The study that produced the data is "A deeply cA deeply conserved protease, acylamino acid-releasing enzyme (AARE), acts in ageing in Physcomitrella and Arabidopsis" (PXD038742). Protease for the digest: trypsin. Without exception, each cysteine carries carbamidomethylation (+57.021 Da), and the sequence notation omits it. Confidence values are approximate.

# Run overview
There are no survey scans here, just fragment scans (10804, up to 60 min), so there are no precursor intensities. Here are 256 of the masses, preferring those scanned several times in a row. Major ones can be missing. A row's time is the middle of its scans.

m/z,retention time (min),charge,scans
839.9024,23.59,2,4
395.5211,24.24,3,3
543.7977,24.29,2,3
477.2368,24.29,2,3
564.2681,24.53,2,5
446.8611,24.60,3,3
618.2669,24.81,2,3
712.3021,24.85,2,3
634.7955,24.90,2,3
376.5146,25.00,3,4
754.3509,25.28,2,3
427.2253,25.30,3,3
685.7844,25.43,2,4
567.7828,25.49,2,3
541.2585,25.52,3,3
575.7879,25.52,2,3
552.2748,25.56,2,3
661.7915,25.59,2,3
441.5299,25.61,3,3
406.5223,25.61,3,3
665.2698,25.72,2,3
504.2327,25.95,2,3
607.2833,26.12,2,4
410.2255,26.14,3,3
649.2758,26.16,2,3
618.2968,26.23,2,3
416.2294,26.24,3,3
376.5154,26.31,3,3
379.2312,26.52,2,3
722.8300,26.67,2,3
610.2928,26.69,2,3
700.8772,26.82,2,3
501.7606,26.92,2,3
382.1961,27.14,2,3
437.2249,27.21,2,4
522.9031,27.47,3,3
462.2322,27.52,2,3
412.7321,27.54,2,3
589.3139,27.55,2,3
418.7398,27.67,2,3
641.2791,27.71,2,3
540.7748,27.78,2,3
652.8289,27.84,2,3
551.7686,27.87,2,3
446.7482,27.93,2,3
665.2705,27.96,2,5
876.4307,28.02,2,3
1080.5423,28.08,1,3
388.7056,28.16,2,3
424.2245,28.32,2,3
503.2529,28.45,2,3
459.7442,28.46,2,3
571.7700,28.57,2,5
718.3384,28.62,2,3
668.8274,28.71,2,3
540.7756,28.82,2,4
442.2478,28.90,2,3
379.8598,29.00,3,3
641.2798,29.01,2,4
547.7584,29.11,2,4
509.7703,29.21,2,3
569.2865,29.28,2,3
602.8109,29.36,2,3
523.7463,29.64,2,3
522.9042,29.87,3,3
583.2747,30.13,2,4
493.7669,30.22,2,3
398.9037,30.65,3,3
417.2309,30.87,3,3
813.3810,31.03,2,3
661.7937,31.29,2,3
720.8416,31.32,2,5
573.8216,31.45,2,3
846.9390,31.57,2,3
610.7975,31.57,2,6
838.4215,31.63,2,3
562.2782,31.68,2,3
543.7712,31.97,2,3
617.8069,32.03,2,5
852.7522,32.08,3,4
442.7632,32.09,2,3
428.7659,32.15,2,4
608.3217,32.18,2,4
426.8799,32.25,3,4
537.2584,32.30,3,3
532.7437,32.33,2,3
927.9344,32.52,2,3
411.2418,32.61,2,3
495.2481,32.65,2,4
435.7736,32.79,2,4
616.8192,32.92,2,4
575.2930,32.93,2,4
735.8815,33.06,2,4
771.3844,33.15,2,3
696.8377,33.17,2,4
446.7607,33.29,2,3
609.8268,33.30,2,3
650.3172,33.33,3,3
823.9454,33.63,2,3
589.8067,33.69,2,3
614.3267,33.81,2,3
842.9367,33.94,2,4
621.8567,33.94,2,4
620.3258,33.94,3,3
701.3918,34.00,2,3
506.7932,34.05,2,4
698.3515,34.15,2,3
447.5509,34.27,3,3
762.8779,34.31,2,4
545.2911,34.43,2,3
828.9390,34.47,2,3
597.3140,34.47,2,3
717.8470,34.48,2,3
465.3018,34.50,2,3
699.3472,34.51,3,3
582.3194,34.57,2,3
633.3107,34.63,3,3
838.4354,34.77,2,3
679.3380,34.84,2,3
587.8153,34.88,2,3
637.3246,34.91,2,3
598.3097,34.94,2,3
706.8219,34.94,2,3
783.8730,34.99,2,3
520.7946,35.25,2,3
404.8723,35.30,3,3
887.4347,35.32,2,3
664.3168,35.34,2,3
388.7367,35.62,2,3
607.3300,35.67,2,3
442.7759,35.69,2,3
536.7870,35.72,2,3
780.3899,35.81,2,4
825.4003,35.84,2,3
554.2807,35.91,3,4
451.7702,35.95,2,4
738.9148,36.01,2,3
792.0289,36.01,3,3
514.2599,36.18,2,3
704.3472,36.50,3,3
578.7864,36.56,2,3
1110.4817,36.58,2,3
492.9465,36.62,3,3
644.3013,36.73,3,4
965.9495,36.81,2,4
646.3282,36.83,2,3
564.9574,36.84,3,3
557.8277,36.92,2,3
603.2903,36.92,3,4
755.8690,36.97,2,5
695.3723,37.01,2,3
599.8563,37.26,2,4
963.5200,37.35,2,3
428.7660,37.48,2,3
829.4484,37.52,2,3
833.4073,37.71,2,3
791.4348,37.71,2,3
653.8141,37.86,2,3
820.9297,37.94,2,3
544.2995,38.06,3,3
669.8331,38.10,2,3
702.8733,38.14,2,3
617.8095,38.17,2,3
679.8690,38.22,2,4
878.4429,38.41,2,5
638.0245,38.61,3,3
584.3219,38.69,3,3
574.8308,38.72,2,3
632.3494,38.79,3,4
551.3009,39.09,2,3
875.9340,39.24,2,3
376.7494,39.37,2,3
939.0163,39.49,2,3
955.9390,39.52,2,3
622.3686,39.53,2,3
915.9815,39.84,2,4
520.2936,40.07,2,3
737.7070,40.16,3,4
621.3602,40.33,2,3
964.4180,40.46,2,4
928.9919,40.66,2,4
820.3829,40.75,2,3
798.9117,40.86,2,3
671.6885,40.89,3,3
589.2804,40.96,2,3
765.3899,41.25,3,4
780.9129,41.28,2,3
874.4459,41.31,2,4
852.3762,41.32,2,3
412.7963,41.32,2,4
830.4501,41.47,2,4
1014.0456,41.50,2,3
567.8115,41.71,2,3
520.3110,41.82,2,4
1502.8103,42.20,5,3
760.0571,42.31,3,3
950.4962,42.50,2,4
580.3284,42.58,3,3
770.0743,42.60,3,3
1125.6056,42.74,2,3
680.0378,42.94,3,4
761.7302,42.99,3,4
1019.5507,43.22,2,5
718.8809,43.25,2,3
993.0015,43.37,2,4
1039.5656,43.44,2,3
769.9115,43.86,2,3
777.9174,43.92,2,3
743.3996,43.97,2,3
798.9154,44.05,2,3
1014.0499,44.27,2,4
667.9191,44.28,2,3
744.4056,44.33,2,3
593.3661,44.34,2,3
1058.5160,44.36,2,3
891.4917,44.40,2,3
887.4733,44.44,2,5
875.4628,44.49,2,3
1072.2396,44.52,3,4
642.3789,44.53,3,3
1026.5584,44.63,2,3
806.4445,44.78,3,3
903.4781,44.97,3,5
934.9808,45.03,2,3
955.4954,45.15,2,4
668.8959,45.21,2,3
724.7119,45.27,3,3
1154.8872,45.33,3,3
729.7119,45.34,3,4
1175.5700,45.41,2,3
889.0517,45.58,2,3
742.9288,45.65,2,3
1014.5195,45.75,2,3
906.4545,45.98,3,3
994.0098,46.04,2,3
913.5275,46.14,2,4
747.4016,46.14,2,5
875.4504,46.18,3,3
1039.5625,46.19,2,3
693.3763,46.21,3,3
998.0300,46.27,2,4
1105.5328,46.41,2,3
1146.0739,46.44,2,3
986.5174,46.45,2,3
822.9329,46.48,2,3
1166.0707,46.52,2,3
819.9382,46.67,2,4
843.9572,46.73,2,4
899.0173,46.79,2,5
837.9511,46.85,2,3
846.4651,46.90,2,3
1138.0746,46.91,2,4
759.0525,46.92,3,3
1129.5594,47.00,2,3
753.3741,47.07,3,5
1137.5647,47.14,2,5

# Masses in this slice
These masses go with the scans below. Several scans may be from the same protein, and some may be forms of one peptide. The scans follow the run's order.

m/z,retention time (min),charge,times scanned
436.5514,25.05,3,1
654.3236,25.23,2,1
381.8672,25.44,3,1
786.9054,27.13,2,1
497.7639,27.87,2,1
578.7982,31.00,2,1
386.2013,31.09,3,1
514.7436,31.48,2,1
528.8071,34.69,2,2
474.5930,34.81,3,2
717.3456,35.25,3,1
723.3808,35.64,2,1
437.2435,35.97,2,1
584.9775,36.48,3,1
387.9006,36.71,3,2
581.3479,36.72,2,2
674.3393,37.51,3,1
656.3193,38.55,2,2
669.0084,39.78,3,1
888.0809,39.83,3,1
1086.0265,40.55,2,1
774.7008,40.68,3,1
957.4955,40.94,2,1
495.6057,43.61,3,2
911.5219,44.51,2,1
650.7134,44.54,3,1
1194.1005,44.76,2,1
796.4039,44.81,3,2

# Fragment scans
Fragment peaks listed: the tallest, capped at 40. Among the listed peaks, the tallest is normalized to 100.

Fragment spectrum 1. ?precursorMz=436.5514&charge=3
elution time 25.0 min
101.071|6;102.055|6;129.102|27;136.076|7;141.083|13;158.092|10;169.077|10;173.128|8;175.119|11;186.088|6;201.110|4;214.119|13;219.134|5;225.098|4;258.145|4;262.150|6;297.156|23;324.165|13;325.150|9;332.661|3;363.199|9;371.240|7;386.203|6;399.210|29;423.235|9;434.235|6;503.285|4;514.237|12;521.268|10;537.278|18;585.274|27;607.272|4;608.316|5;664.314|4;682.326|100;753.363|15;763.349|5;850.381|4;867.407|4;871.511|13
Top candidate: QGGVVNAPADHSR - secure, 99%
Protein: TPX2 C-terminal domain-containing protein (PHYPA_027792, A0A2K1IIK0, Physcomitrium patens)
Assigned peaks:
m/z 175.119: y1
m/z 262.150: y2
m/z 399.210: y3
m/z 514.237: y4
m/z 585.274: y5
m/z 682.326: y6
m/z 753.363: y7
m/z 867.407: y8
m/z 186.088: b2
m/z 664.314: y6-H2O
m/z 332.661: y6-H2O^2
m/z 850.381: y8-NH3
m/z 225.098: b3-H2O
m/z 324.165: b4-H2O
m/z 325.150: b4-NH3
m/z 423.235: b5-H2O
m/z 537.278: b6-H2O
m/z 608.316: b7-H2O
m/z 101.071: a1
m/z 158.092: a2
m/z 214.119: int VN

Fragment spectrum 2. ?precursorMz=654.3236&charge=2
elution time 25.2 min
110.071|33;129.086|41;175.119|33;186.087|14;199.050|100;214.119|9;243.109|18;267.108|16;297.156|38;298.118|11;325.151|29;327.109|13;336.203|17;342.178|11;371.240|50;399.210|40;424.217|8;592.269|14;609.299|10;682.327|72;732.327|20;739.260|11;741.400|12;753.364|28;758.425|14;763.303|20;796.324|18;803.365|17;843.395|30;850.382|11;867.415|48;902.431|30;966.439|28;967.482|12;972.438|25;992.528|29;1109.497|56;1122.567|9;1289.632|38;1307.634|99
The same neutral mass as scan 1, at another charge and at about the same time. Recurring here: scan 1's b2, y1, y3, y6, y7 and y8.
Top candidate: QGGVVNAPADHSR - secure, 99%
Protein: TPX2 C-terminal domain-containing protein (PHYPA_027792, A0A2K1IIK0, Physcomitrium patens)
Assigned peaks:
m/z 175.119: y1
m/z 399.210: y3
m/z 682.327: y6
m/z 753.364: y7
m/z 867.415: y8
m/z 1122.567: y11
m/z 186.087: b2
m/z 243.109: b3
m/z 342.178: b4
m/z 850.382: y8-NH3
m/z 325.151: b4-NH3
m/z 424.217: b5-NH3
m/z 609.299: b7-NH3
m/z 214.119: int GGV
m/z 110.071: immonium H

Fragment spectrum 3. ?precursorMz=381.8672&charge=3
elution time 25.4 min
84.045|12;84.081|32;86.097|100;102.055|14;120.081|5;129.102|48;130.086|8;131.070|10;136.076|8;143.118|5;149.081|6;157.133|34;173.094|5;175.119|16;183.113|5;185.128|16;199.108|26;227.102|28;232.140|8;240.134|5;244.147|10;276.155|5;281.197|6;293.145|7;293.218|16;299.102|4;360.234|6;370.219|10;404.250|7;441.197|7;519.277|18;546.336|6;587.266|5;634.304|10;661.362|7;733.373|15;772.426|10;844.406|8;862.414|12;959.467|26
Top candidate: IAPEVDDKEK - secure, 99%
Protein: TPX2 C-terminal domain-containing protein (PHYPA_027792, A0A2K1IIK0, Physcomitrium patens)
Assigned peaks:
m/z 276.155: y2
m/z 404.250: y3
m/z 519.277: y4
m/z 634.304: y5
m/z 733.373: y6
m/z 862.414: y7
m/z 959.467: y8
m/z 185.128: b2
m/z 129.102: y1-H2O
m/z 130.086: y1-NH3
m/z 844.406: y7-H2O
m/z 157.133: a2
m/z 199.108: int PE-CO
m/z 227.102: int PE
m/z 441.197: int PEVD
m/z 84.045: immonium E-H2O
m/z 84.081: immonium K-NH3
m/z 86.097: immonium L/I
m/z 102.055: immonium E

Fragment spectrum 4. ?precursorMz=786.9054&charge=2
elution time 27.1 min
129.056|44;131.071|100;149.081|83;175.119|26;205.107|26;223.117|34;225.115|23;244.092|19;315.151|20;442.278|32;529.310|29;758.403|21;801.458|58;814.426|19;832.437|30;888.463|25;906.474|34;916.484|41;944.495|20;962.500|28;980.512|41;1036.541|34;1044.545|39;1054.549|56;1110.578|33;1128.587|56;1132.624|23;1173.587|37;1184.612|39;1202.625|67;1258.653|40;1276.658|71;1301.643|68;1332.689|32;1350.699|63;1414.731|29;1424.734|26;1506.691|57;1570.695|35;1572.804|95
Top candidate: ASLGAEQDGSKSPVAR - secure, 99%
Protein: TPX2 C-terminal domain-containing protein (PHYPA_027792, A0A2K1IIK0, Physcomitrium patens)
Assigned peaks:
m/z 175.119: y1
m/z 442.278: y4
m/z 529.310: y5
m/z 801.458: y8
m/z 916.484: y9
m/z 1044.545: y10
m/z 1173.587: y11
m/z 1301.643: y13
m/z 1414.731: y14
m/z 1572.804: prec

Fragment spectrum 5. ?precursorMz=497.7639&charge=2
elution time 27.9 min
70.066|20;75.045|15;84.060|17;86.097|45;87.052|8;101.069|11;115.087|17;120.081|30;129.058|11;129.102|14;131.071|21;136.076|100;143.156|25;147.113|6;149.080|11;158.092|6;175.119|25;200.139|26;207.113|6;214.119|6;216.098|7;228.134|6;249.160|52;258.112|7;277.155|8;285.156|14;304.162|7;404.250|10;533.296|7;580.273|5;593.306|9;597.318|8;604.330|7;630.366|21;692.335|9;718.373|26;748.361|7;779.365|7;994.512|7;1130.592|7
Top candidate: YLNAEGTVK - secure, 99%
Protein: TPX2 C-terminal domain-containing protein (PHYPA_027792, A0A2K1IIK0, Physcomitrium patens)
Assigned peaks:
m/z 147.113: y1
m/z 404.250: y4
m/z 533.296: y5
m/z 604.330: y6
m/z 718.373: y7
m/z 277.155: b2
m/z 129.102: y1-H2O
m/z 249.160: a2
m/z 200.139: int LN-CO
m/z 228.134: int LN
m/z 86.097: immonium L/I
m/z 136.076: immonium Y

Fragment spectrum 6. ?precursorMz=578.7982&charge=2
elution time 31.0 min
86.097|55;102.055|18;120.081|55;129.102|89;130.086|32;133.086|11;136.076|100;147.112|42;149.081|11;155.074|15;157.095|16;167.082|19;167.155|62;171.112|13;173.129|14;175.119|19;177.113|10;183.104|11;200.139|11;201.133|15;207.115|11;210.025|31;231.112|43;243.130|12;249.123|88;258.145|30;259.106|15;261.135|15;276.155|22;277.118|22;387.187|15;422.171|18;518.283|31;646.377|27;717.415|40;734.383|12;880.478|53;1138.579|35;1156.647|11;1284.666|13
Top candidate: EFYAKLEEK - secure, 99%
Protein: TPX2 C-terminal domain-containing protein (PHYPA_027792, A0A2K1IIK0, Physcomitrium patens)
Assigned peaks:
m/z 147.112: y1
m/z 276.155: y2
m/z 518.283: y4
m/z 646.377: y5
m/z 717.415: y6
m/z 880.478: y7
m/z 277.118: b2
m/z 129.102: y1-H2O
m/z 130.086: y1-NH3
m/z 258.145: y2-H2O
m/z 387.187: y3-H2O
m/z 259.106: b2-H2O
m/z 422.171: b3-H2O
m/z 734.383: b6-H2O
m/z 102.055: a1
m/z 249.123: a2
m/z 200.139: int AK
m/z 86.097: immonium L/I
m/z 120.081: immonium F
m/z 136.076: immonium Y

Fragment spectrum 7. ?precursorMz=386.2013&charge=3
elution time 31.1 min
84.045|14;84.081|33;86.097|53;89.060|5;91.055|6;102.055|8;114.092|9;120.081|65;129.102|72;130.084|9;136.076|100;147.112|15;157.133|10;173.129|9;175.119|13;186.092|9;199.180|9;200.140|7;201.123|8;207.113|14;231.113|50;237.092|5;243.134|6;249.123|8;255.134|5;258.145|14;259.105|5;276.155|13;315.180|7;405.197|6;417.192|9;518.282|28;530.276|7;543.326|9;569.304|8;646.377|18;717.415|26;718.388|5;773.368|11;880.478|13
The same neutral mass as scan 6, in a different charge state and at about the same time. Shared peaks include scan 6's y1, y2, y4, y5, y6 and y7.
Top candidate: EFYAKLEEK - secure, 99%
Protein: TPX2 C-terminal domain-containing protein (PHYPA_027792, A0A2K1IIK0, Physcomitrium patens)
Assigned peaks:
m/z 147.112: y1
m/z 276.155: y2
m/z 405.197: y3
m/z 518.282: y4
m/z 646.377: y5
m/z 717.415: y6
m/z 880.478: y7
m/z 129.102: y1-H2O
m/z 130.084: y1-NH3
m/z 258.145: y2-H2O
m/z 315.180: y5-NH3^2
m/z 259.105: b2-H2O
m/z 102.055: a1
m/z 249.123: a2
m/z 200.140: int AK
m/z 243.134: int LE
m/z 84.045: immonium E-H2O
m/z 84.081: immonium K-NH3
m/z 86.097: immonium L/I
m/z 120.081: immonium F
m/z 136.076: immonium Y

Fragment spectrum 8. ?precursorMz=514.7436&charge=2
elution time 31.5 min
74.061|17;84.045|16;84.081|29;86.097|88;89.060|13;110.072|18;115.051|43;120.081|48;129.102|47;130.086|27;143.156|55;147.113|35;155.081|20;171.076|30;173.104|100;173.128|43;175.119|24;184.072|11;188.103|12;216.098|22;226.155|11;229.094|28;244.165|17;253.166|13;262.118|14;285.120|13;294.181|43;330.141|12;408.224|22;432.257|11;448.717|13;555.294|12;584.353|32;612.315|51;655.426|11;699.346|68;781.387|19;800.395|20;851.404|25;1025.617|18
Top candidate: GGNTSGFNFK - secure, 99%
Protein: TPX2 C-terminal domain-containing protein (PHYPA_027792, A0A2K1IIK0, Physcomitrium patens)
Assigned peaks:
m/z 147.113: y1
m/z 294.181: y2
m/z 408.224: y3
m/z 555.294: y4
m/z 612.315: y5
m/z 699.346: y6
m/z 800.395: y7
m/z 115.051: b2
m/z 229.094: b3
m/z 330.141: b4
m/z 129.102: y1-H2O
m/z 130.086: y1-NH3
m/z 448.717: y8-H2O^2
m/z 74.061: immonium T
m/z 84.081: immonium K-NH3
m/z 120.081: immonium F

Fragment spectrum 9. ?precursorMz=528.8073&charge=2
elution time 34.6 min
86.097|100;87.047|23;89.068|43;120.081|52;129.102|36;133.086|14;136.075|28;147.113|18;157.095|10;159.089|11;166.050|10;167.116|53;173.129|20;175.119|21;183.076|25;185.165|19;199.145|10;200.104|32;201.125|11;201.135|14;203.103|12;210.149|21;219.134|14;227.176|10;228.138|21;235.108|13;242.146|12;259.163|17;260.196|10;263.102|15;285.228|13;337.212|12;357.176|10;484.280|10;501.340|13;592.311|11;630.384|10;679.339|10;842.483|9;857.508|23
Top candidate: AQNLELQLK - secure, 99%
Protein: TPX2 C-terminal domain-containing protein (PHYPA_027792, A0A2K1IIK0, Physcomitrium patens)
Assigned peaks:
m/z 147.113: y1
m/z 260.196: y2
m/z 501.340: y4
m/z 630.384: y5
m/z 857.508: y7
m/z 200.104: b2
m/z 129.102: y1-H2O
m/z 484.280: y8-H2O^2
m/z 183.076: b2-NH3
m/z 357.176: int NLE
m/z 86.097: immonium L/I

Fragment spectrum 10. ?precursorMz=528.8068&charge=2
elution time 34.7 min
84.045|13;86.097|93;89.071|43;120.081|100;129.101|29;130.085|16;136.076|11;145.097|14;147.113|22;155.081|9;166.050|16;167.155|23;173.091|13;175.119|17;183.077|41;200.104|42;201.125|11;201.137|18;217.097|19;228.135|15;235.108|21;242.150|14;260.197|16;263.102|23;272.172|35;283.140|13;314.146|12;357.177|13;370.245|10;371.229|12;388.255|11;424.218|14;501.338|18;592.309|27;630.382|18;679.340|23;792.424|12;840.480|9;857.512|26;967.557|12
The same precursor as scan 9 and at about the same time. Recurring here: scan 9's b2, y1, y2, y4, y5 and y7.
Top candidate: AQNLELQLK - secure, 99%
Protein: TPX2 C-terminal domain-containing protein (PHYPA_027792, A0A2K1IIK0, Physcomitrium patens)
Assigned peaks:
m/z 147.113: y1
m/z 260.197: y2
m/z 388.255: y3
m/z 501.338: y4
m/z 630.382: y5
m/z 857.512: y7
m/z 200.104: b2
m/z 314.146: b3
m/z 129.101: y1-H2O
m/z 130.085: y1-NH3
m/z 370.245: y3-H2O
m/z 371.229: y3-NH3
m/z 840.480: y7-NH3
m/z 967.557: y8-H2O
m/z 183.077: b2-NH3
m/z 357.177: int NLE
m/z 84.045: immonium E-H2O
m/z 86.097: immonium L/I
Probably co-isolated: FDISPANYK, charge 2, m/z 527.76; its peaks: b2 263.102, y3 424.218, y5 592.309, y6 679.340, y7 792.424

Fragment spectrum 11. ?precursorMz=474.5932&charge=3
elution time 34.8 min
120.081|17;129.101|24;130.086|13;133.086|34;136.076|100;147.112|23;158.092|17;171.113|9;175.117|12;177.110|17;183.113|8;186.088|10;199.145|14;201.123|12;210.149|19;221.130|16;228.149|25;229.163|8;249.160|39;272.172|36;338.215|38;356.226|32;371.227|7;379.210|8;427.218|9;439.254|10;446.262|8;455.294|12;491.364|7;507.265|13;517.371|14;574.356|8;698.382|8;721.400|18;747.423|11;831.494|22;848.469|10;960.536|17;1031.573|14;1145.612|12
Against scan 5, the neutral mass is about 427.24 Da heavier. The peaks in common include scan 5's y1. Moved by the same mass: scan 5's y4 to 831.494 (y8 here), y5 to 960.536 (y9 here), y6 to 1031.573 (y10 here), y7 to 1145.612 (y11 here).
Top candidate: YLNAEGTVKDALK - secure, 99%
Protein: TPX2 C-terminal domain-containing protein (PHYPA_027792, A0A2K1IIK0, Physcomitrium patens)
Assigned peaks:
m/z 147.112: y1
m/z 446.262: y4
m/z 574.356: y5
m/z 831.494: y8
m/z 960.536: y9
m/z 1031.573: y10
m/z 1145.612: y11
m/z 129.101: y1-H2O
m/z 130.086: y1-NH3
m/z 249.160: a2
m/z 136.076: immonium Y

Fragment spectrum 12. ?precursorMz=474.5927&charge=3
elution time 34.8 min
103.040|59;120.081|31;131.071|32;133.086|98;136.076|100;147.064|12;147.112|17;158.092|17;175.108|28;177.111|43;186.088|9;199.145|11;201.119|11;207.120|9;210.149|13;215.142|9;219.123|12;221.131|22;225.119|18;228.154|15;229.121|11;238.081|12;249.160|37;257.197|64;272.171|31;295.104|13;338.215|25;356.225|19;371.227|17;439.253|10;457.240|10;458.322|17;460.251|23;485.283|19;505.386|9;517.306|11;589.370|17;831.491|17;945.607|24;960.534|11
The same precursor as scan 11 and at about the same time. The peaks in common include scan 11's y1, y8 and y9.
Top candidate: YLNAEGTVKDALK - probable, 90%
Protein: TPX2 C-terminal domain-containing protein (PHYPA_027792, A0A2K1IIK0, Physcomitrium patens)
Assigned peaks:
m/z 147.112: y1
m/z 831.491: y8
m/z 960.534: y9
m/z 249.160: a2
m/z 136.076: immonium Y

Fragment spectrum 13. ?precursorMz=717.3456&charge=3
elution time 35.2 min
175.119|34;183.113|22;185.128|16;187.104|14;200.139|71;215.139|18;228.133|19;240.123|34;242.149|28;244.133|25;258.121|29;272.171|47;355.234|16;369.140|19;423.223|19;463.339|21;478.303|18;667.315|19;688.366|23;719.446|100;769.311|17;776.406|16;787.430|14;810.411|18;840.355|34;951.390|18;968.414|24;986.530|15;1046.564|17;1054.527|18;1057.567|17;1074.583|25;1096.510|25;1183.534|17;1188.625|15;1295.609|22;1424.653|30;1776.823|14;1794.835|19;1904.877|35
Top candidate: NLQEQLEAQKQACADFEK - secure, 99%
Protein: TPX2 C-terminal domain-containing protein (PHYPA_027792, A0A2K1IIK0, Physcomitrium patens)
Assigned peaks:
m/z 423.223: y3
m/z 769.311: y6
m/z 840.355: y7
m/z 968.414: y8
m/z 1096.510: y9
m/z 1295.609: y11
m/z 1424.653: y12
m/z 1794.835: y15
m/z 228.133: b2
m/z 1054.527: b9
m/z 951.390: y8-NH3
m/z 1776.823: y15-H2O
m/z 1904.877: y16-H2O
m/z 200.139: a2

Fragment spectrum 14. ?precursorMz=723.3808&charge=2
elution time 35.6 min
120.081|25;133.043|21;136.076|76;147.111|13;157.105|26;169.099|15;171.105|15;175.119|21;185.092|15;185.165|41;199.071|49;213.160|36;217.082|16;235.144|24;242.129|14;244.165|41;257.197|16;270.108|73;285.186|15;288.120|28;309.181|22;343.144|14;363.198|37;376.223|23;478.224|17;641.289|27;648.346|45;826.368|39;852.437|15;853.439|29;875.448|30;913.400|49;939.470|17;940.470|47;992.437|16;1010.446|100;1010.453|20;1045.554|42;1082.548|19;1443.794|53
Top candidate: DTALGINTSESIPK - probable, 90%
Protein: CCCH-type zinc finger protein (LOC112278916, A9SJG6, Physcomitrium patens)
Assigned peaks:
m/z 147.111: y1
m/z 244.165: y2
m/z 875.448: y8
m/z 1045.554: y10
m/z 217.082: b2
m/z 288.120: b3
m/z 199.071: b2-H2O
m/z 270.108: b3-H2O

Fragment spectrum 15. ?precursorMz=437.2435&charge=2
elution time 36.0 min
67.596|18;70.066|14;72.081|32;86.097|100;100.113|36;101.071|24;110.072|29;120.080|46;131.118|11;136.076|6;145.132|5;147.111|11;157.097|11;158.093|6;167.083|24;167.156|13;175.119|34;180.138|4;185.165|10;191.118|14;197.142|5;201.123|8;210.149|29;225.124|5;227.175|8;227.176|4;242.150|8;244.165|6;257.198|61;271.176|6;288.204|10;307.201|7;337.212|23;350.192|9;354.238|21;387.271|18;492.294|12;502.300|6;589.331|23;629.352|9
Top candidate: unassigned

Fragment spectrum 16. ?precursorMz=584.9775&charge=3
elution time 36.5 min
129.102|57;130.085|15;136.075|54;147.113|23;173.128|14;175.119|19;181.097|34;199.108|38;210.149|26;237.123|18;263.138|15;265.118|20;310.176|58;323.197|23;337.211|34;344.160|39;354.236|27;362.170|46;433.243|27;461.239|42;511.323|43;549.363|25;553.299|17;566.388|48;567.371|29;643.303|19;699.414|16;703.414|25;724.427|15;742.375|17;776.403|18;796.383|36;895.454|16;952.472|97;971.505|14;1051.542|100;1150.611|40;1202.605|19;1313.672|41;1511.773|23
Top candidate: GAIPTYVVGVNEKDYK - secure, 99%
Protein: Glyceraldehyde-3-phosphate dehydrogenase (LOC112277549, A0A7I4D6D0, Physcomitrium patens)
Assigned peaks:
m/z 147.113: y1
m/z 310.176: y2
m/z 553.299: y4
m/z 796.383: y6
m/z 895.454: y7
m/z 952.472: y8
m/z 1051.542: y9
m/z 1150.611: y10
m/z 1313.672: y11
m/z 1511.773: y13
m/z 129.102: y1-H2O
m/z 130.085: y1-NH3
m/z 181.097: int PT-H2O
m/z 199.108: int PT
m/z 237.123: int TY-CO
m/z 263.138: int YV
m/z 265.118: int TY
m/z 344.160: int PTY-H2O
m/z 362.170: int PTY
m/z 461.239: int PTYV
m/z 136.075: immonium Y

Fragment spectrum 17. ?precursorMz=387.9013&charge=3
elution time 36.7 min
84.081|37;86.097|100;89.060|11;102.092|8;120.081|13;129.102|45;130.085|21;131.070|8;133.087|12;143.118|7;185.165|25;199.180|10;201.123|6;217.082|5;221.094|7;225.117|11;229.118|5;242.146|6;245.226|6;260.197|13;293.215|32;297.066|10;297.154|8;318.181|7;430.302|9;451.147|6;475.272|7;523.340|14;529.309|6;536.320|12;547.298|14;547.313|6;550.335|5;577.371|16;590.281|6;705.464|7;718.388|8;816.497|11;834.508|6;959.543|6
Top candidate: VLDEKFGIIK - secure, 99%
Protein: Glyceraldehyde-3-phosphate dehydrogenase (LOC112277549, A0A7I4D6D0, Physcomitrium patens)
Assigned peaks:
m/z 260.197: y2
m/z 430.302: y4
m/z 577.371: y5
m/z 705.464: y6
m/z 834.508: y7
m/z 475.272: y8^2
m/z 129.102: y1-H2O
m/z 130.085: y1-NH3
m/z 816.497: y7-H2O
m/z 185.165: a2
m/z 201.123: int LD-CO
m/z 229.118: int LD
m/z 318.181: int FGI
m/z 84.081: immonium K-NH3
m/z 86.097: immonium L/I
m/z 120.081: immonium F

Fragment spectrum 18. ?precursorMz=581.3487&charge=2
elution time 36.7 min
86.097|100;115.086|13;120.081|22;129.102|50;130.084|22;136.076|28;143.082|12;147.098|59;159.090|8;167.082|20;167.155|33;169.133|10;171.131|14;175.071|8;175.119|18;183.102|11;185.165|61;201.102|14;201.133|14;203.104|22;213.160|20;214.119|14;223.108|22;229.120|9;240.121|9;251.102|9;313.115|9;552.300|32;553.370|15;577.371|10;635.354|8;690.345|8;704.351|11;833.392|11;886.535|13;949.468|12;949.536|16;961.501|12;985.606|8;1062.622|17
Top candidate: VLDEKFGIIK - probable, 90%
Protein: Glyceraldehyde-3-phosphate dehydrogenase (LOC112277549, A0A7I4D6D0, Physcomitrium patens)
Assigned peaks:
m/z 577.371: y5
m/z 949.536: y8
m/z 1062.622: y9
m/z 213.160: b2
m/z 129.102: y1-H2O
m/z 130.084: y1-NH3
m/z 185.165: a2
m/z 86.097: immonium L/I
m/z 120.081: immonium F

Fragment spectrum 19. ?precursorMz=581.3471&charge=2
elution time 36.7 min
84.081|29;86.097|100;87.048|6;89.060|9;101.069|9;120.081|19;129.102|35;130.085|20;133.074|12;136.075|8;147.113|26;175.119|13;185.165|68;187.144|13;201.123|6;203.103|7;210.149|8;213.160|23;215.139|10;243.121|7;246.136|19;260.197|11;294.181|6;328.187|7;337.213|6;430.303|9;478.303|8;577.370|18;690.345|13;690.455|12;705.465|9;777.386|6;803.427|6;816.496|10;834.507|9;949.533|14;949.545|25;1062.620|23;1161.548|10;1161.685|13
The same neutral mass as scan 17, at another charge and at about the same time. Recurring here: that scan's y2, y4, y5, y6 and y7.
Top candidate: VLDEKFGIIK - secure, 99%
Protein: Glyceraldehyde-3-phosphate dehydrogenase (LOC112277549, A0A7I4D6D0, Physcomitrium patens)
Assigned peaks:
m/z 147.113: y1
m/z 260.197: y2
m/z 430.303: y4
m/z 577.370: y5
m/z 705.465: y6
m/z 834.507: y7
m/z 949.533: y8
m/z 1062.620: y9
m/z 213.160: b2
m/z 328.187: b3
m/z 129.102: y1-H2O
m/z 130.085: y1-NH3
m/z 816.496: y7-H2O
m/z 185.165: a2
m/z 1161.685: prec
m/z 84.081: immonium K-NH3
m/z 86.097: immonium L/I
m/z 120.081: immonium F

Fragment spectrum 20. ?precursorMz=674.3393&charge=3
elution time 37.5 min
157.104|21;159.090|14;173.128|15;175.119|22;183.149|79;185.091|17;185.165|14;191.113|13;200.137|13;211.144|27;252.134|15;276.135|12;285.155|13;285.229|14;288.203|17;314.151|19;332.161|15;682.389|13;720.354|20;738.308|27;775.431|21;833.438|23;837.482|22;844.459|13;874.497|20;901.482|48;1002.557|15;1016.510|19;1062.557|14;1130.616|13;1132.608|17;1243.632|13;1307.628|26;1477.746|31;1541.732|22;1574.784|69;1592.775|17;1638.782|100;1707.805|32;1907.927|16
Top candidate: ATPLPSFYQDGPPKVEM[+15.9949]K - probable, 90%
Protein: TPX2 C-terminal domain-containing protein (PHYPA_027792, A0A2K1IIK0, Physcomitrium patens)
Assigned peaks:
m/z 844.459: y7
m/z 901.482: y8
m/z 1016.510: y9
m/z 1307.628: y11
m/z 1541.732: y13
m/z 1638.782: y14
m/z 837.482: y8-CH4SO
m/z 1243.632: y11-CH4SO
m/z 1574.784: y14-CH4SO
m/z 252.134: b3-H2O
m/z 314.151: int PSF-H2O
m/z 332.161: int PSF
m/z 738.308: int PSFYQD
Probably co-isolated: FAGAQVVDSSVLR, charge 2, m/z 674.86; its peaks: y1 175.119, b3 276.135, y2 288.203, y7 775.431, y8 874.497, y9 1002.557, y11 1130.616

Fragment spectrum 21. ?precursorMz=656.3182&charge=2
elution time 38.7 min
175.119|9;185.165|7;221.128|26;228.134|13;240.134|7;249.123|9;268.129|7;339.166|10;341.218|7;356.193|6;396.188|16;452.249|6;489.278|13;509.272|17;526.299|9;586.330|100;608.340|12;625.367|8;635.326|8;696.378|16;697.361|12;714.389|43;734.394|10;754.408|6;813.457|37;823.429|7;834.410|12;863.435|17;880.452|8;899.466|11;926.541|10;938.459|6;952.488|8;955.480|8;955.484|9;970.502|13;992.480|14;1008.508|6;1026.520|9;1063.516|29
Top candidate: TFAEEVNQAFR - secure, 99%
Protein: Glyceraldehyde-3-phosphate dehydrogenase (LOC112277549, A0A7I4D6D0, Physcomitrium patens)
Assigned peaks:
m/z 175.119: y1
m/z 635.326: y5
m/z 734.394: y6
m/z 863.435: y7
m/z 992.480: y8
m/z 1063.516: y9
m/z 249.123: b2
m/z 221.128: a2

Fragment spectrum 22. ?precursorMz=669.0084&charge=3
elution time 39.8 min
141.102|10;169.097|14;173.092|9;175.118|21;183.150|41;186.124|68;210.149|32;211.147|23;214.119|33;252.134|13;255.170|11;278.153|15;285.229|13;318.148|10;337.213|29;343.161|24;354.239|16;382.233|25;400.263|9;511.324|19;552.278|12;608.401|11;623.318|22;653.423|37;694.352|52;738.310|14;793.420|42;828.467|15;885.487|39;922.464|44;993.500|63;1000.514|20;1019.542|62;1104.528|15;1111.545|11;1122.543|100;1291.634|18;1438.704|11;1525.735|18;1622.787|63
Relative to scan 20, this peptide measures about 15.99 Da lighter. Shifted by that mass: scan 20's y7 to 828.467, y8 to 885.487, y9 to 1000.514, y11 to 1291.634, y13 to 1525.735.
Top candidate: ATPLPSFYQDGPPKVEMK - secure, 99%
Protein: TPX2 C-terminal domain-containing protein (PHYPA_027792, A0A2K1IIK0, Physcomitrium patens)
Assigned peaks:
m/z 278.153: y2
m/z 828.467: y7
m/z 885.487: y8
m/z 1000.514: y9
m/z 1291.634: y11
m/z 1438.704: y12
m/z 1525.735: y13
m/z 1622.787: y14
m/z 173.092: b2
m/z 1111.545: y10-NH3
m/z 252.134: b3-H2O
m/z 738.310: int PSFYQD

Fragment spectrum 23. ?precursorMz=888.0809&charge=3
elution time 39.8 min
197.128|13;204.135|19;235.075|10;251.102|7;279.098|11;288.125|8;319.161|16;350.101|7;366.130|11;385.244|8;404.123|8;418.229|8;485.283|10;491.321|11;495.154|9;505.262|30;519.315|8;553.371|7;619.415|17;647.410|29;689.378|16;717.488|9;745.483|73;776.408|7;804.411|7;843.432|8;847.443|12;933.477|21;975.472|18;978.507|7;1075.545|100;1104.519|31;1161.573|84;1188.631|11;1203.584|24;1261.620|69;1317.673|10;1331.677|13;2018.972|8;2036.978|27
Top candidate: YDSM[+15.9949]LGTFDADVKVEGNDAISVDGK - secure, 99%
Protein: Glyceraldehyde-3-phosphate dehydrogenase (LOC112277549, A0A7I4D6D0, Physcomitrium patens)
Assigned peaks:
m/z 204.135: y2
m/z 319.161: y3
m/z 418.229: y4
m/z 505.262: y5
m/z 689.378: y7
m/z 804.411: y8
m/z 975.472: y10
m/z 1104.519: y11
m/z 1203.584: y12
m/z 1331.677: y13
m/z 2036.978: y20
m/z 1075.545: y21^2
m/z 279.098: b2
m/z 366.130: b3
m/z 2018.972: y20-H2O
m/z 495.154: b4-H2O
m/z 251.102: a2
m/z 235.075: int SM[+15.9949]
m/z 350.101: int DSM[+15.9949]

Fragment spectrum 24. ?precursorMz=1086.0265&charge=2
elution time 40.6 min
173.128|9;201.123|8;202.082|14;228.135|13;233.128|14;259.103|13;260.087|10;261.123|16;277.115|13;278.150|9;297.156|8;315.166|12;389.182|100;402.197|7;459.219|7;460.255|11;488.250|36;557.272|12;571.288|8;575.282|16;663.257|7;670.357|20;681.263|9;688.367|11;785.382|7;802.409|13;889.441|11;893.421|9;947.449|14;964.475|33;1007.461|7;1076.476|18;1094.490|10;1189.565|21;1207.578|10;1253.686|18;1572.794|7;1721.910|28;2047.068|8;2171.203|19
Top candidate: none found

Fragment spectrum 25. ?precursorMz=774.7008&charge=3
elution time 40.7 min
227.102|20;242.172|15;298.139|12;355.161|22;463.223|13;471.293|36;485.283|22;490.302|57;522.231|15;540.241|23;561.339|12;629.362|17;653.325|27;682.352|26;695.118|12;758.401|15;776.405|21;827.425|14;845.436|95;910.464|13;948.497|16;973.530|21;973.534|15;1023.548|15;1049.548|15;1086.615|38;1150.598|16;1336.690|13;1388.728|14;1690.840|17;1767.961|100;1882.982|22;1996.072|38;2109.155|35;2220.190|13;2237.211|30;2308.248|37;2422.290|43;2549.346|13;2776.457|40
Top candidate: HSDSIISNASCTTNCLAPFVK - probable, 90%
Protein: Glyceraldehyde-3-phosphate dehydrogenase (LOC112277549, A0A7I4D6D0, Physcomitrium patens)
Assigned peaks:
m/z 490.302: y4
m/z 561.339: y5
m/z 948.497: y8
m/z 1049.548: y9
m/z 1150.598: y10
m/z 540.241: b5
m/z 653.325: b6
m/z 463.223: b9^2
m/z 522.231: b5-H2O

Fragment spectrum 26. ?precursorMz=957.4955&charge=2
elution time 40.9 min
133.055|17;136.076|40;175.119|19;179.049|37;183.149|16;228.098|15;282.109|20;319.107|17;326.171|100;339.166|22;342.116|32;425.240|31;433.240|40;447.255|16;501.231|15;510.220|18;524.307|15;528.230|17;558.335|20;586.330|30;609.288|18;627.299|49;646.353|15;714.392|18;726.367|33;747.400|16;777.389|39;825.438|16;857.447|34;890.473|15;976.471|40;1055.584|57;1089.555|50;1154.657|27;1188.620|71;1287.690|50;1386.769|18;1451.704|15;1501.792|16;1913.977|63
Top candidate: DSPLDVVVINDTGGVKQAS - secure, 99%
Protein: Glyceraldehyde-3-phosphate dehydrogenase (LOC112277549, A0A7I4D6D0, Physcomitrium patens)
Assigned peaks:
m/z 433.240: y4
m/z 646.353: y7
m/z 747.400: y8
m/z 976.471: y10
m/z 1089.555: y11
m/z 1188.620: y12
m/z 1287.690: y13
m/z 1386.769: y14
m/z 1501.792: y15
m/z 528.230: b5
m/z 627.299: b6
m/z 726.367: b7
m/z 825.438: b8
m/z 282.109: b3-H2O
m/z 510.220: b5-H2O
m/z 609.288: b6-H2O
m/z 1913.977: prec
m/z 326.171: int PLD
m/z 425.240: int PLDV
m/z 524.307: int PLDVV

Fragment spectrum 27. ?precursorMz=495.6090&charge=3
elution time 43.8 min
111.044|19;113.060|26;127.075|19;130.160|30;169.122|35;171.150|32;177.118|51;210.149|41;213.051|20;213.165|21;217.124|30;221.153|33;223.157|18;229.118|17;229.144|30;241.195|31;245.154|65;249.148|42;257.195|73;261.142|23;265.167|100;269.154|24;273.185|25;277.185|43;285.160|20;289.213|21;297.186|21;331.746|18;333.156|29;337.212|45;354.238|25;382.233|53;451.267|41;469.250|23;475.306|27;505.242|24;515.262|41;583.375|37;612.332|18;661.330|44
Top candidate: VVDLANLVAEKWQ - probable, 90%
Protein: a variant or close relative of Glyceraldehyde-3-phosphate dehydrogenase (LOC112277549, A0A7I4D6D0, Physcomitrium patens)
Assigned peaks:
m/z 333.156: y2
m/z 661.330: y5
m/z 612.332: b6
m/z 171.150: a2

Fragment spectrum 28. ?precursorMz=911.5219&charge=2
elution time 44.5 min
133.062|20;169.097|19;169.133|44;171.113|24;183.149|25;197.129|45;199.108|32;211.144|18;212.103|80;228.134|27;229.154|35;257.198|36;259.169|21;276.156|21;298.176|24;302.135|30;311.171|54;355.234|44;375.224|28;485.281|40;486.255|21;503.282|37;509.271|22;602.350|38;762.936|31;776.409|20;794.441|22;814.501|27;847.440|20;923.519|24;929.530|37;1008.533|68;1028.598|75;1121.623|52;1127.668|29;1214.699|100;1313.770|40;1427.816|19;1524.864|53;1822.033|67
Top candidate: VPTPNVSVVDLVVQVEK - secure, 99%
Protein: Glyceraldehyde-3-phosphate dehydrogenase (LOC112277549, A0A7I4D6D0, Physcomitrium patens)
Assigned peaks:
m/z 276.156: y2
m/z 375.224: y3
m/z 503.282: y4
m/z 602.350: y5
m/z 814.501: y7
m/z 929.530: y8
m/z 1028.598: y9
m/z 1127.668: y10
m/z 1214.699: y11
m/z 1313.770: y12
m/z 1427.816: y13
m/z 1524.864: y14
m/z 762.936: y14^2
m/z 197.129: b2
m/z 298.176: b3
m/z 509.271: b5
m/z 794.441: b8
m/z 1008.533: b10
m/z 1121.623: b11
m/z 486.255: y4-NH3
m/z 169.133: a2
m/z 1822.033: prec
m/z 171.113: int PT-CO
m/z 199.108: int PT
m/z 212.103: int PN
m/z 228.134: int VQ
m/z 311.171: int PNV

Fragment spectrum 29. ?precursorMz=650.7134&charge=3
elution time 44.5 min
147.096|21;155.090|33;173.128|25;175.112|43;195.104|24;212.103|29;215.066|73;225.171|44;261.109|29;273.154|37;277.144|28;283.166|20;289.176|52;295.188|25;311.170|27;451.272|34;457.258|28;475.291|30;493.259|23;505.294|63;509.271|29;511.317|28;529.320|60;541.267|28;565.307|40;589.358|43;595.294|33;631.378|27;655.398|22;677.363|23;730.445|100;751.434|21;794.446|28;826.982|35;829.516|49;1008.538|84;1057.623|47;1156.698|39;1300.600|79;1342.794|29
Relative to scan 28, the neutral mass is about 128.09 Da heavier. The peaks in common include scan 28's b5, b8 and b10. Moved by the same mass: scan 28's y4 to 631.378 (y5 here), y5 to 730.445 (y6 here), y8 to 1057.623 (y9 here), y9 to 1156.698 (y10 here), y11 to 1342.794 (y12 here).
Top candidate: VPTPNVSVVDLVVQVEKK - secure, 99%
Protein: Glyceraldehyde-3-phosphate dehydrogenase (LOC112277549, A0A7I4D6D0, Physcomitrium patens)
Assigned peaks:
m/z 631.378: y5
m/z 730.445: y6
m/z 829.516: y7
m/z 1057.623: y9
m/z 529.320: y9^2
m/z 1156.698: y10
m/z 1342.794: y12
m/z 826.982: y15^2
m/z 509.271: b5
m/z 794.446: b8
m/z 1008.538: b10
m/z 677.363: b7-H2O
m/z 311.170: int PNV

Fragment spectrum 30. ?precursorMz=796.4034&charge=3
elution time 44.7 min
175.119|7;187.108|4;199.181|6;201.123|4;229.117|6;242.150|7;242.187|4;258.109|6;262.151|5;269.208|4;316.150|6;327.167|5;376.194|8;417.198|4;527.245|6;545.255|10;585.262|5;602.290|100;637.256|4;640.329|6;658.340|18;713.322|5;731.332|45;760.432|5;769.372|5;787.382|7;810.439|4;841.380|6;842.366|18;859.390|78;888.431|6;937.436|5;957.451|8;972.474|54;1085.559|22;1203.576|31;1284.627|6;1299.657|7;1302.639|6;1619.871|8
Top candidate: TGSVEAIETSLDVLIQEPENSR - secure, 99%
Protein: TPX2 C-terminal domain-containing protein (PHYPA_027792, A0A2K1IIK0, Physcomitrium patens)
Assigned peaks:
m/z 175.119: y1
m/z 262.151: y2
m/z 376.194: y3
m/z 602.290: y5
m/z 731.332: y6
m/z 859.390: y7
m/z 972.474: y8
m/z 1085.559: y9
m/z 1299.657: y11
m/z 545.255: b6
m/z 658.340: b7
m/z 787.382: b8
m/z 888.431: b9
m/z 1203.576: b12
m/z 1302.639: b13
m/z 585.262: y5-NH3
m/z 713.322: y6-H2O
m/z 841.380: y7-H2O
m/z 842.366: y7-NH3
m/z 327.167: b4-H2O
m/z 527.245: b6-H2O
m/z 640.329: b7-H2O
m/z 769.372: b8-H2O
m/z 957.451: b10-H2O
m/z 1284.627: b13-H2O
m/z 187.108: int SV
m/z 201.123: int SL
m/z 229.117: int VE
m/z 242.150: int IQ
m/z 258.109: int QE
m/z 316.150: int SVE
m/z 417.198: int TSLD

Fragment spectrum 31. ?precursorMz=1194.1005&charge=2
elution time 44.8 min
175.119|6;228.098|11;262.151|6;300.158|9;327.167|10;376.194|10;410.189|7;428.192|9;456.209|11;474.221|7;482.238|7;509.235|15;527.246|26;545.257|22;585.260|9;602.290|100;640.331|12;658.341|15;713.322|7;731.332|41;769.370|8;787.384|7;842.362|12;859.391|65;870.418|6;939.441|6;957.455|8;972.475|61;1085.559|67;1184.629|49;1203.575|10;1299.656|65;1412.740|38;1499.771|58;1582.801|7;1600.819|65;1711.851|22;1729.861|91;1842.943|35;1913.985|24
The same neutral mass as scan 30, at another charge and at about the same time. Shared peaks include that scan's y2, y3, y5, y6, y7, y8, y9 and y11.
Top candidate: TGSVEAIETSLDVLIQEPENSR - secure, 99%
Protein: TPX2 C-terminal domain-containing protein (PHYPA_027792, A0A2K1IIK0, Physcomitrium patens)
Assigned peaks:
m/z 175.119: y1
m/z 262.151: y2
m/z 376.194: y3
m/z 602.290: y5
m/z 731.332: y6
m/z 859.391: y7
m/z 972.475: y8
m/z 1085.559: y9
m/z 1184.629: y10
m/z 1299.656: y11
m/z 1412.740: y12
m/z 1499.771: y13
m/z 1600.819: y14
m/z 1729.861: y15
m/z 1842.943: y16
m/z 1913.985: y17
m/z 474.221: b5
m/z 545.257: b6
m/z 658.341: b7
m/z 787.384: b8
m/z 1203.575: b12
m/z 585.260: y5-NH3
m/z 713.322: y6-H2O
m/z 842.362: y7-NH3
m/z 1582.801: y14-H2O
m/z 1711.851: y15-H2O
m/z 228.098: b3-H2O
m/z 327.167: b4-H2O
m/z 456.209: b5-H2O
m/z 527.246: b6-H2O
m/z 640.331: b7-H2O
m/z 769.370: b8-H2O
m/z 870.418: b9-H2O
m/z 957.455: b10-H2O
m/z 300.158: int VEA

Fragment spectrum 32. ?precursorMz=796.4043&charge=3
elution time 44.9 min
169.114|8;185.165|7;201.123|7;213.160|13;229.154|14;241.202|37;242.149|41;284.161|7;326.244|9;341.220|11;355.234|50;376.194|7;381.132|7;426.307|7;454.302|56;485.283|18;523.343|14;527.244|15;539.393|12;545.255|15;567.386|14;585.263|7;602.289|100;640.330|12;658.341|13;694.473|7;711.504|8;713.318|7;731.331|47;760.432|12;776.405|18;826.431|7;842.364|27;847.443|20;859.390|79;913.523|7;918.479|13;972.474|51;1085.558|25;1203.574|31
The same precursor as scan 30 and at about the same time. The peaks in common include scan 30's b7, b12, y3, y5, y6, y7, y8 and y9.
Top candidate: TGSVEAIETSLDVLIQEPENSR - probable, 90%
Protein: TPX2 C-terminal domain-containing protein (PHYPA_027792, A0A2K1IIK0, Physcomitrium patens)
Assigned peaks:
m/z 376.194: y3
m/z 602.289: y5
m/z 731.331: y6
m/z 859.390: y7
m/z 972.474: y8
m/z 1085.558: y9
m/z 545.255: b6
m/z 658.341: b7
m/z 1203.574: b12
m/z 585.263: y5-NH3
m/z 713.318: y6-H2O
m/z 842.364: y7-NH3
m/z 527.244: b6-H2O
m/z 640.330: b7-H2O
m/z 185.165: int VL-CO
m/z 201.123: int SL
m/z 213.160: int VL
m/z 242.149: int IQ
m/z 326.244: int VLI
m/z 355.234: int LIQ
m/z 454.302: int VLIQ

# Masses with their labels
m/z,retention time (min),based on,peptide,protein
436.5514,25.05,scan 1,QGGVVNAPADHSR,TPX2 C-terminal domain-containing protein (A0A2K1IIK0)
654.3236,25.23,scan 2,QGGVVNAPADHSR,TPX2 C-terminal domain-containing protein (A0A2K1IIK0)
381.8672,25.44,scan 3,IAPEVDDKEK,TPX2 C-terminal domain-containing protein (A0A2K1IIK0)
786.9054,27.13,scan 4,ASLGAEQDGSKSPVAR,TPX2 C-terminal domain-containing protein (A0A2K1IIK0)
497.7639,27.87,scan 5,YLNAEGTVK,TPX2 C-terminal domain-containing protein (A0A2K1IIK0)
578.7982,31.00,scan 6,EFYAKLEEK,TPX2 C-terminal domain-containing protein (A0A2K1IIK0)
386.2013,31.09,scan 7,EFYAKLEEK,TPX2 C-terminal domain-containing protein (A0A2K1IIK0)
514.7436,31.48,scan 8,GGNTSGFNFK,TPX2 C-terminal domain-containing protein (A0A2K1IIK0)
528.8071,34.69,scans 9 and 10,AQNLELQLK,TPX2 C-terminal domain-containing protein (A0A2K1IIK0)
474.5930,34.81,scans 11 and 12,YLNAEGTVKDALK,TPX2 C-terminal domain-containing protein (A0A2K1IIK0)
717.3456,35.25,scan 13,NLQEQLEAQKQACADFEK,TPX2 C-terminal domain-containing protein (A0A2K1IIK0)
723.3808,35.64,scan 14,DTALGINTSESIPK,CCCH-type zinc finger protein (A9SJG6)
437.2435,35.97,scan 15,no label,-
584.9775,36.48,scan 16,GAIPTYVVGVNEKDYK,Glyceraldehyde-3-phosphate dehydrogenase (A0A7I4D6D0)
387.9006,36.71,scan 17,VLDEKFGIIK,Glyceraldehyde-3-phosphate dehydrogenase (A0A7I4D6D0)
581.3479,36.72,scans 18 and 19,VLDEKFGIIK,Glyceraldehyde-3-phosphate dehydrogenase (A0A7I4D6D0)
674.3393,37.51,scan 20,ATPLPSFYQDGPPKVEM[+15.9949]K,TPX2 C-terminal domain-containing protein (A0A2K1IIK0)
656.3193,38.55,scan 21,TFAEEVNQAFR,Glyceraldehyde-3-phosphate dehydrogenase (A0A7I4D6D0)
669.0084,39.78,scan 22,ATPLPSFYQDGPPKVEMK,TPX2 C-terminal domain-containing protein (A0A2K1IIK0)
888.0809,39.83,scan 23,YDSM[+15.9949]LGTFDADVKVEGNDAISVDGK,Glyceraldehyde-3-phosphate dehydrogenase (A0A7I4D6D0)
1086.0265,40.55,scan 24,no label,-
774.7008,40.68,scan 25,HSDSIISNASCTTNCLAPFVK,Glyceraldehyde-3-phosphate dehydrogenase (A0A7I4D6D0)
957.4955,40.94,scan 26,DSPLDVVVINDTGGVKQAS,Glyceraldehyde-3-phosphate dehydrogenase (A0A7I4D6D0)
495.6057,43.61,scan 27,VVDLANLVAEKWQ,a variant or close relative of Glyceraldehyde-3-phosphate dehydrogenase (A0A7I4D6D0)
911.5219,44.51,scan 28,VPTPNVSVVDLVVQVEK,Glyceraldehyde-3-phosphate dehydrogenase (A0A7I4D6D0)
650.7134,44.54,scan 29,VPTPNVSVVDLVVQVEKK,Glyceraldehyde-3-phosphate dehydrogenase (A0A7I4D6D0)
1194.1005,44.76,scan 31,TGSVEAIETSLDVLIQEPENSR,TPX2 C-terminal domain-containing protein (A0A2K1IIK0)
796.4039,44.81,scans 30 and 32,TGSVEAIETSLDVLIQEPENSR,TPX2 C-terminal domain-containing protein (A0A2K1IIK0)

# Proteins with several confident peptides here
- Scans 1, 2, 3, 4, 5, 6, 7, 8, 9, 10, 11, 12, 13, 20, 22, 30, 31 and 32: 11 peptides of TPX2 C-terminal domain-containing protein (PHYPA_027792, A0A2K1IIK0, Physcomitrium patens). These scans cover residues 30-47, 49-61, 68-76, 102-111, 130-164, 222-231, 241-249, 283-300 and 318-333 of its 393 residues.
- Scans 16, 17, 18, 19, 21, 23, 25, 26, 27, 28 and 29: 9 peptides of Glyceraldehyde-3-phosphate dehydrogenase (LOC112277549, A0A7I4D6D0, Physcomitrium patens) or of its close relatives.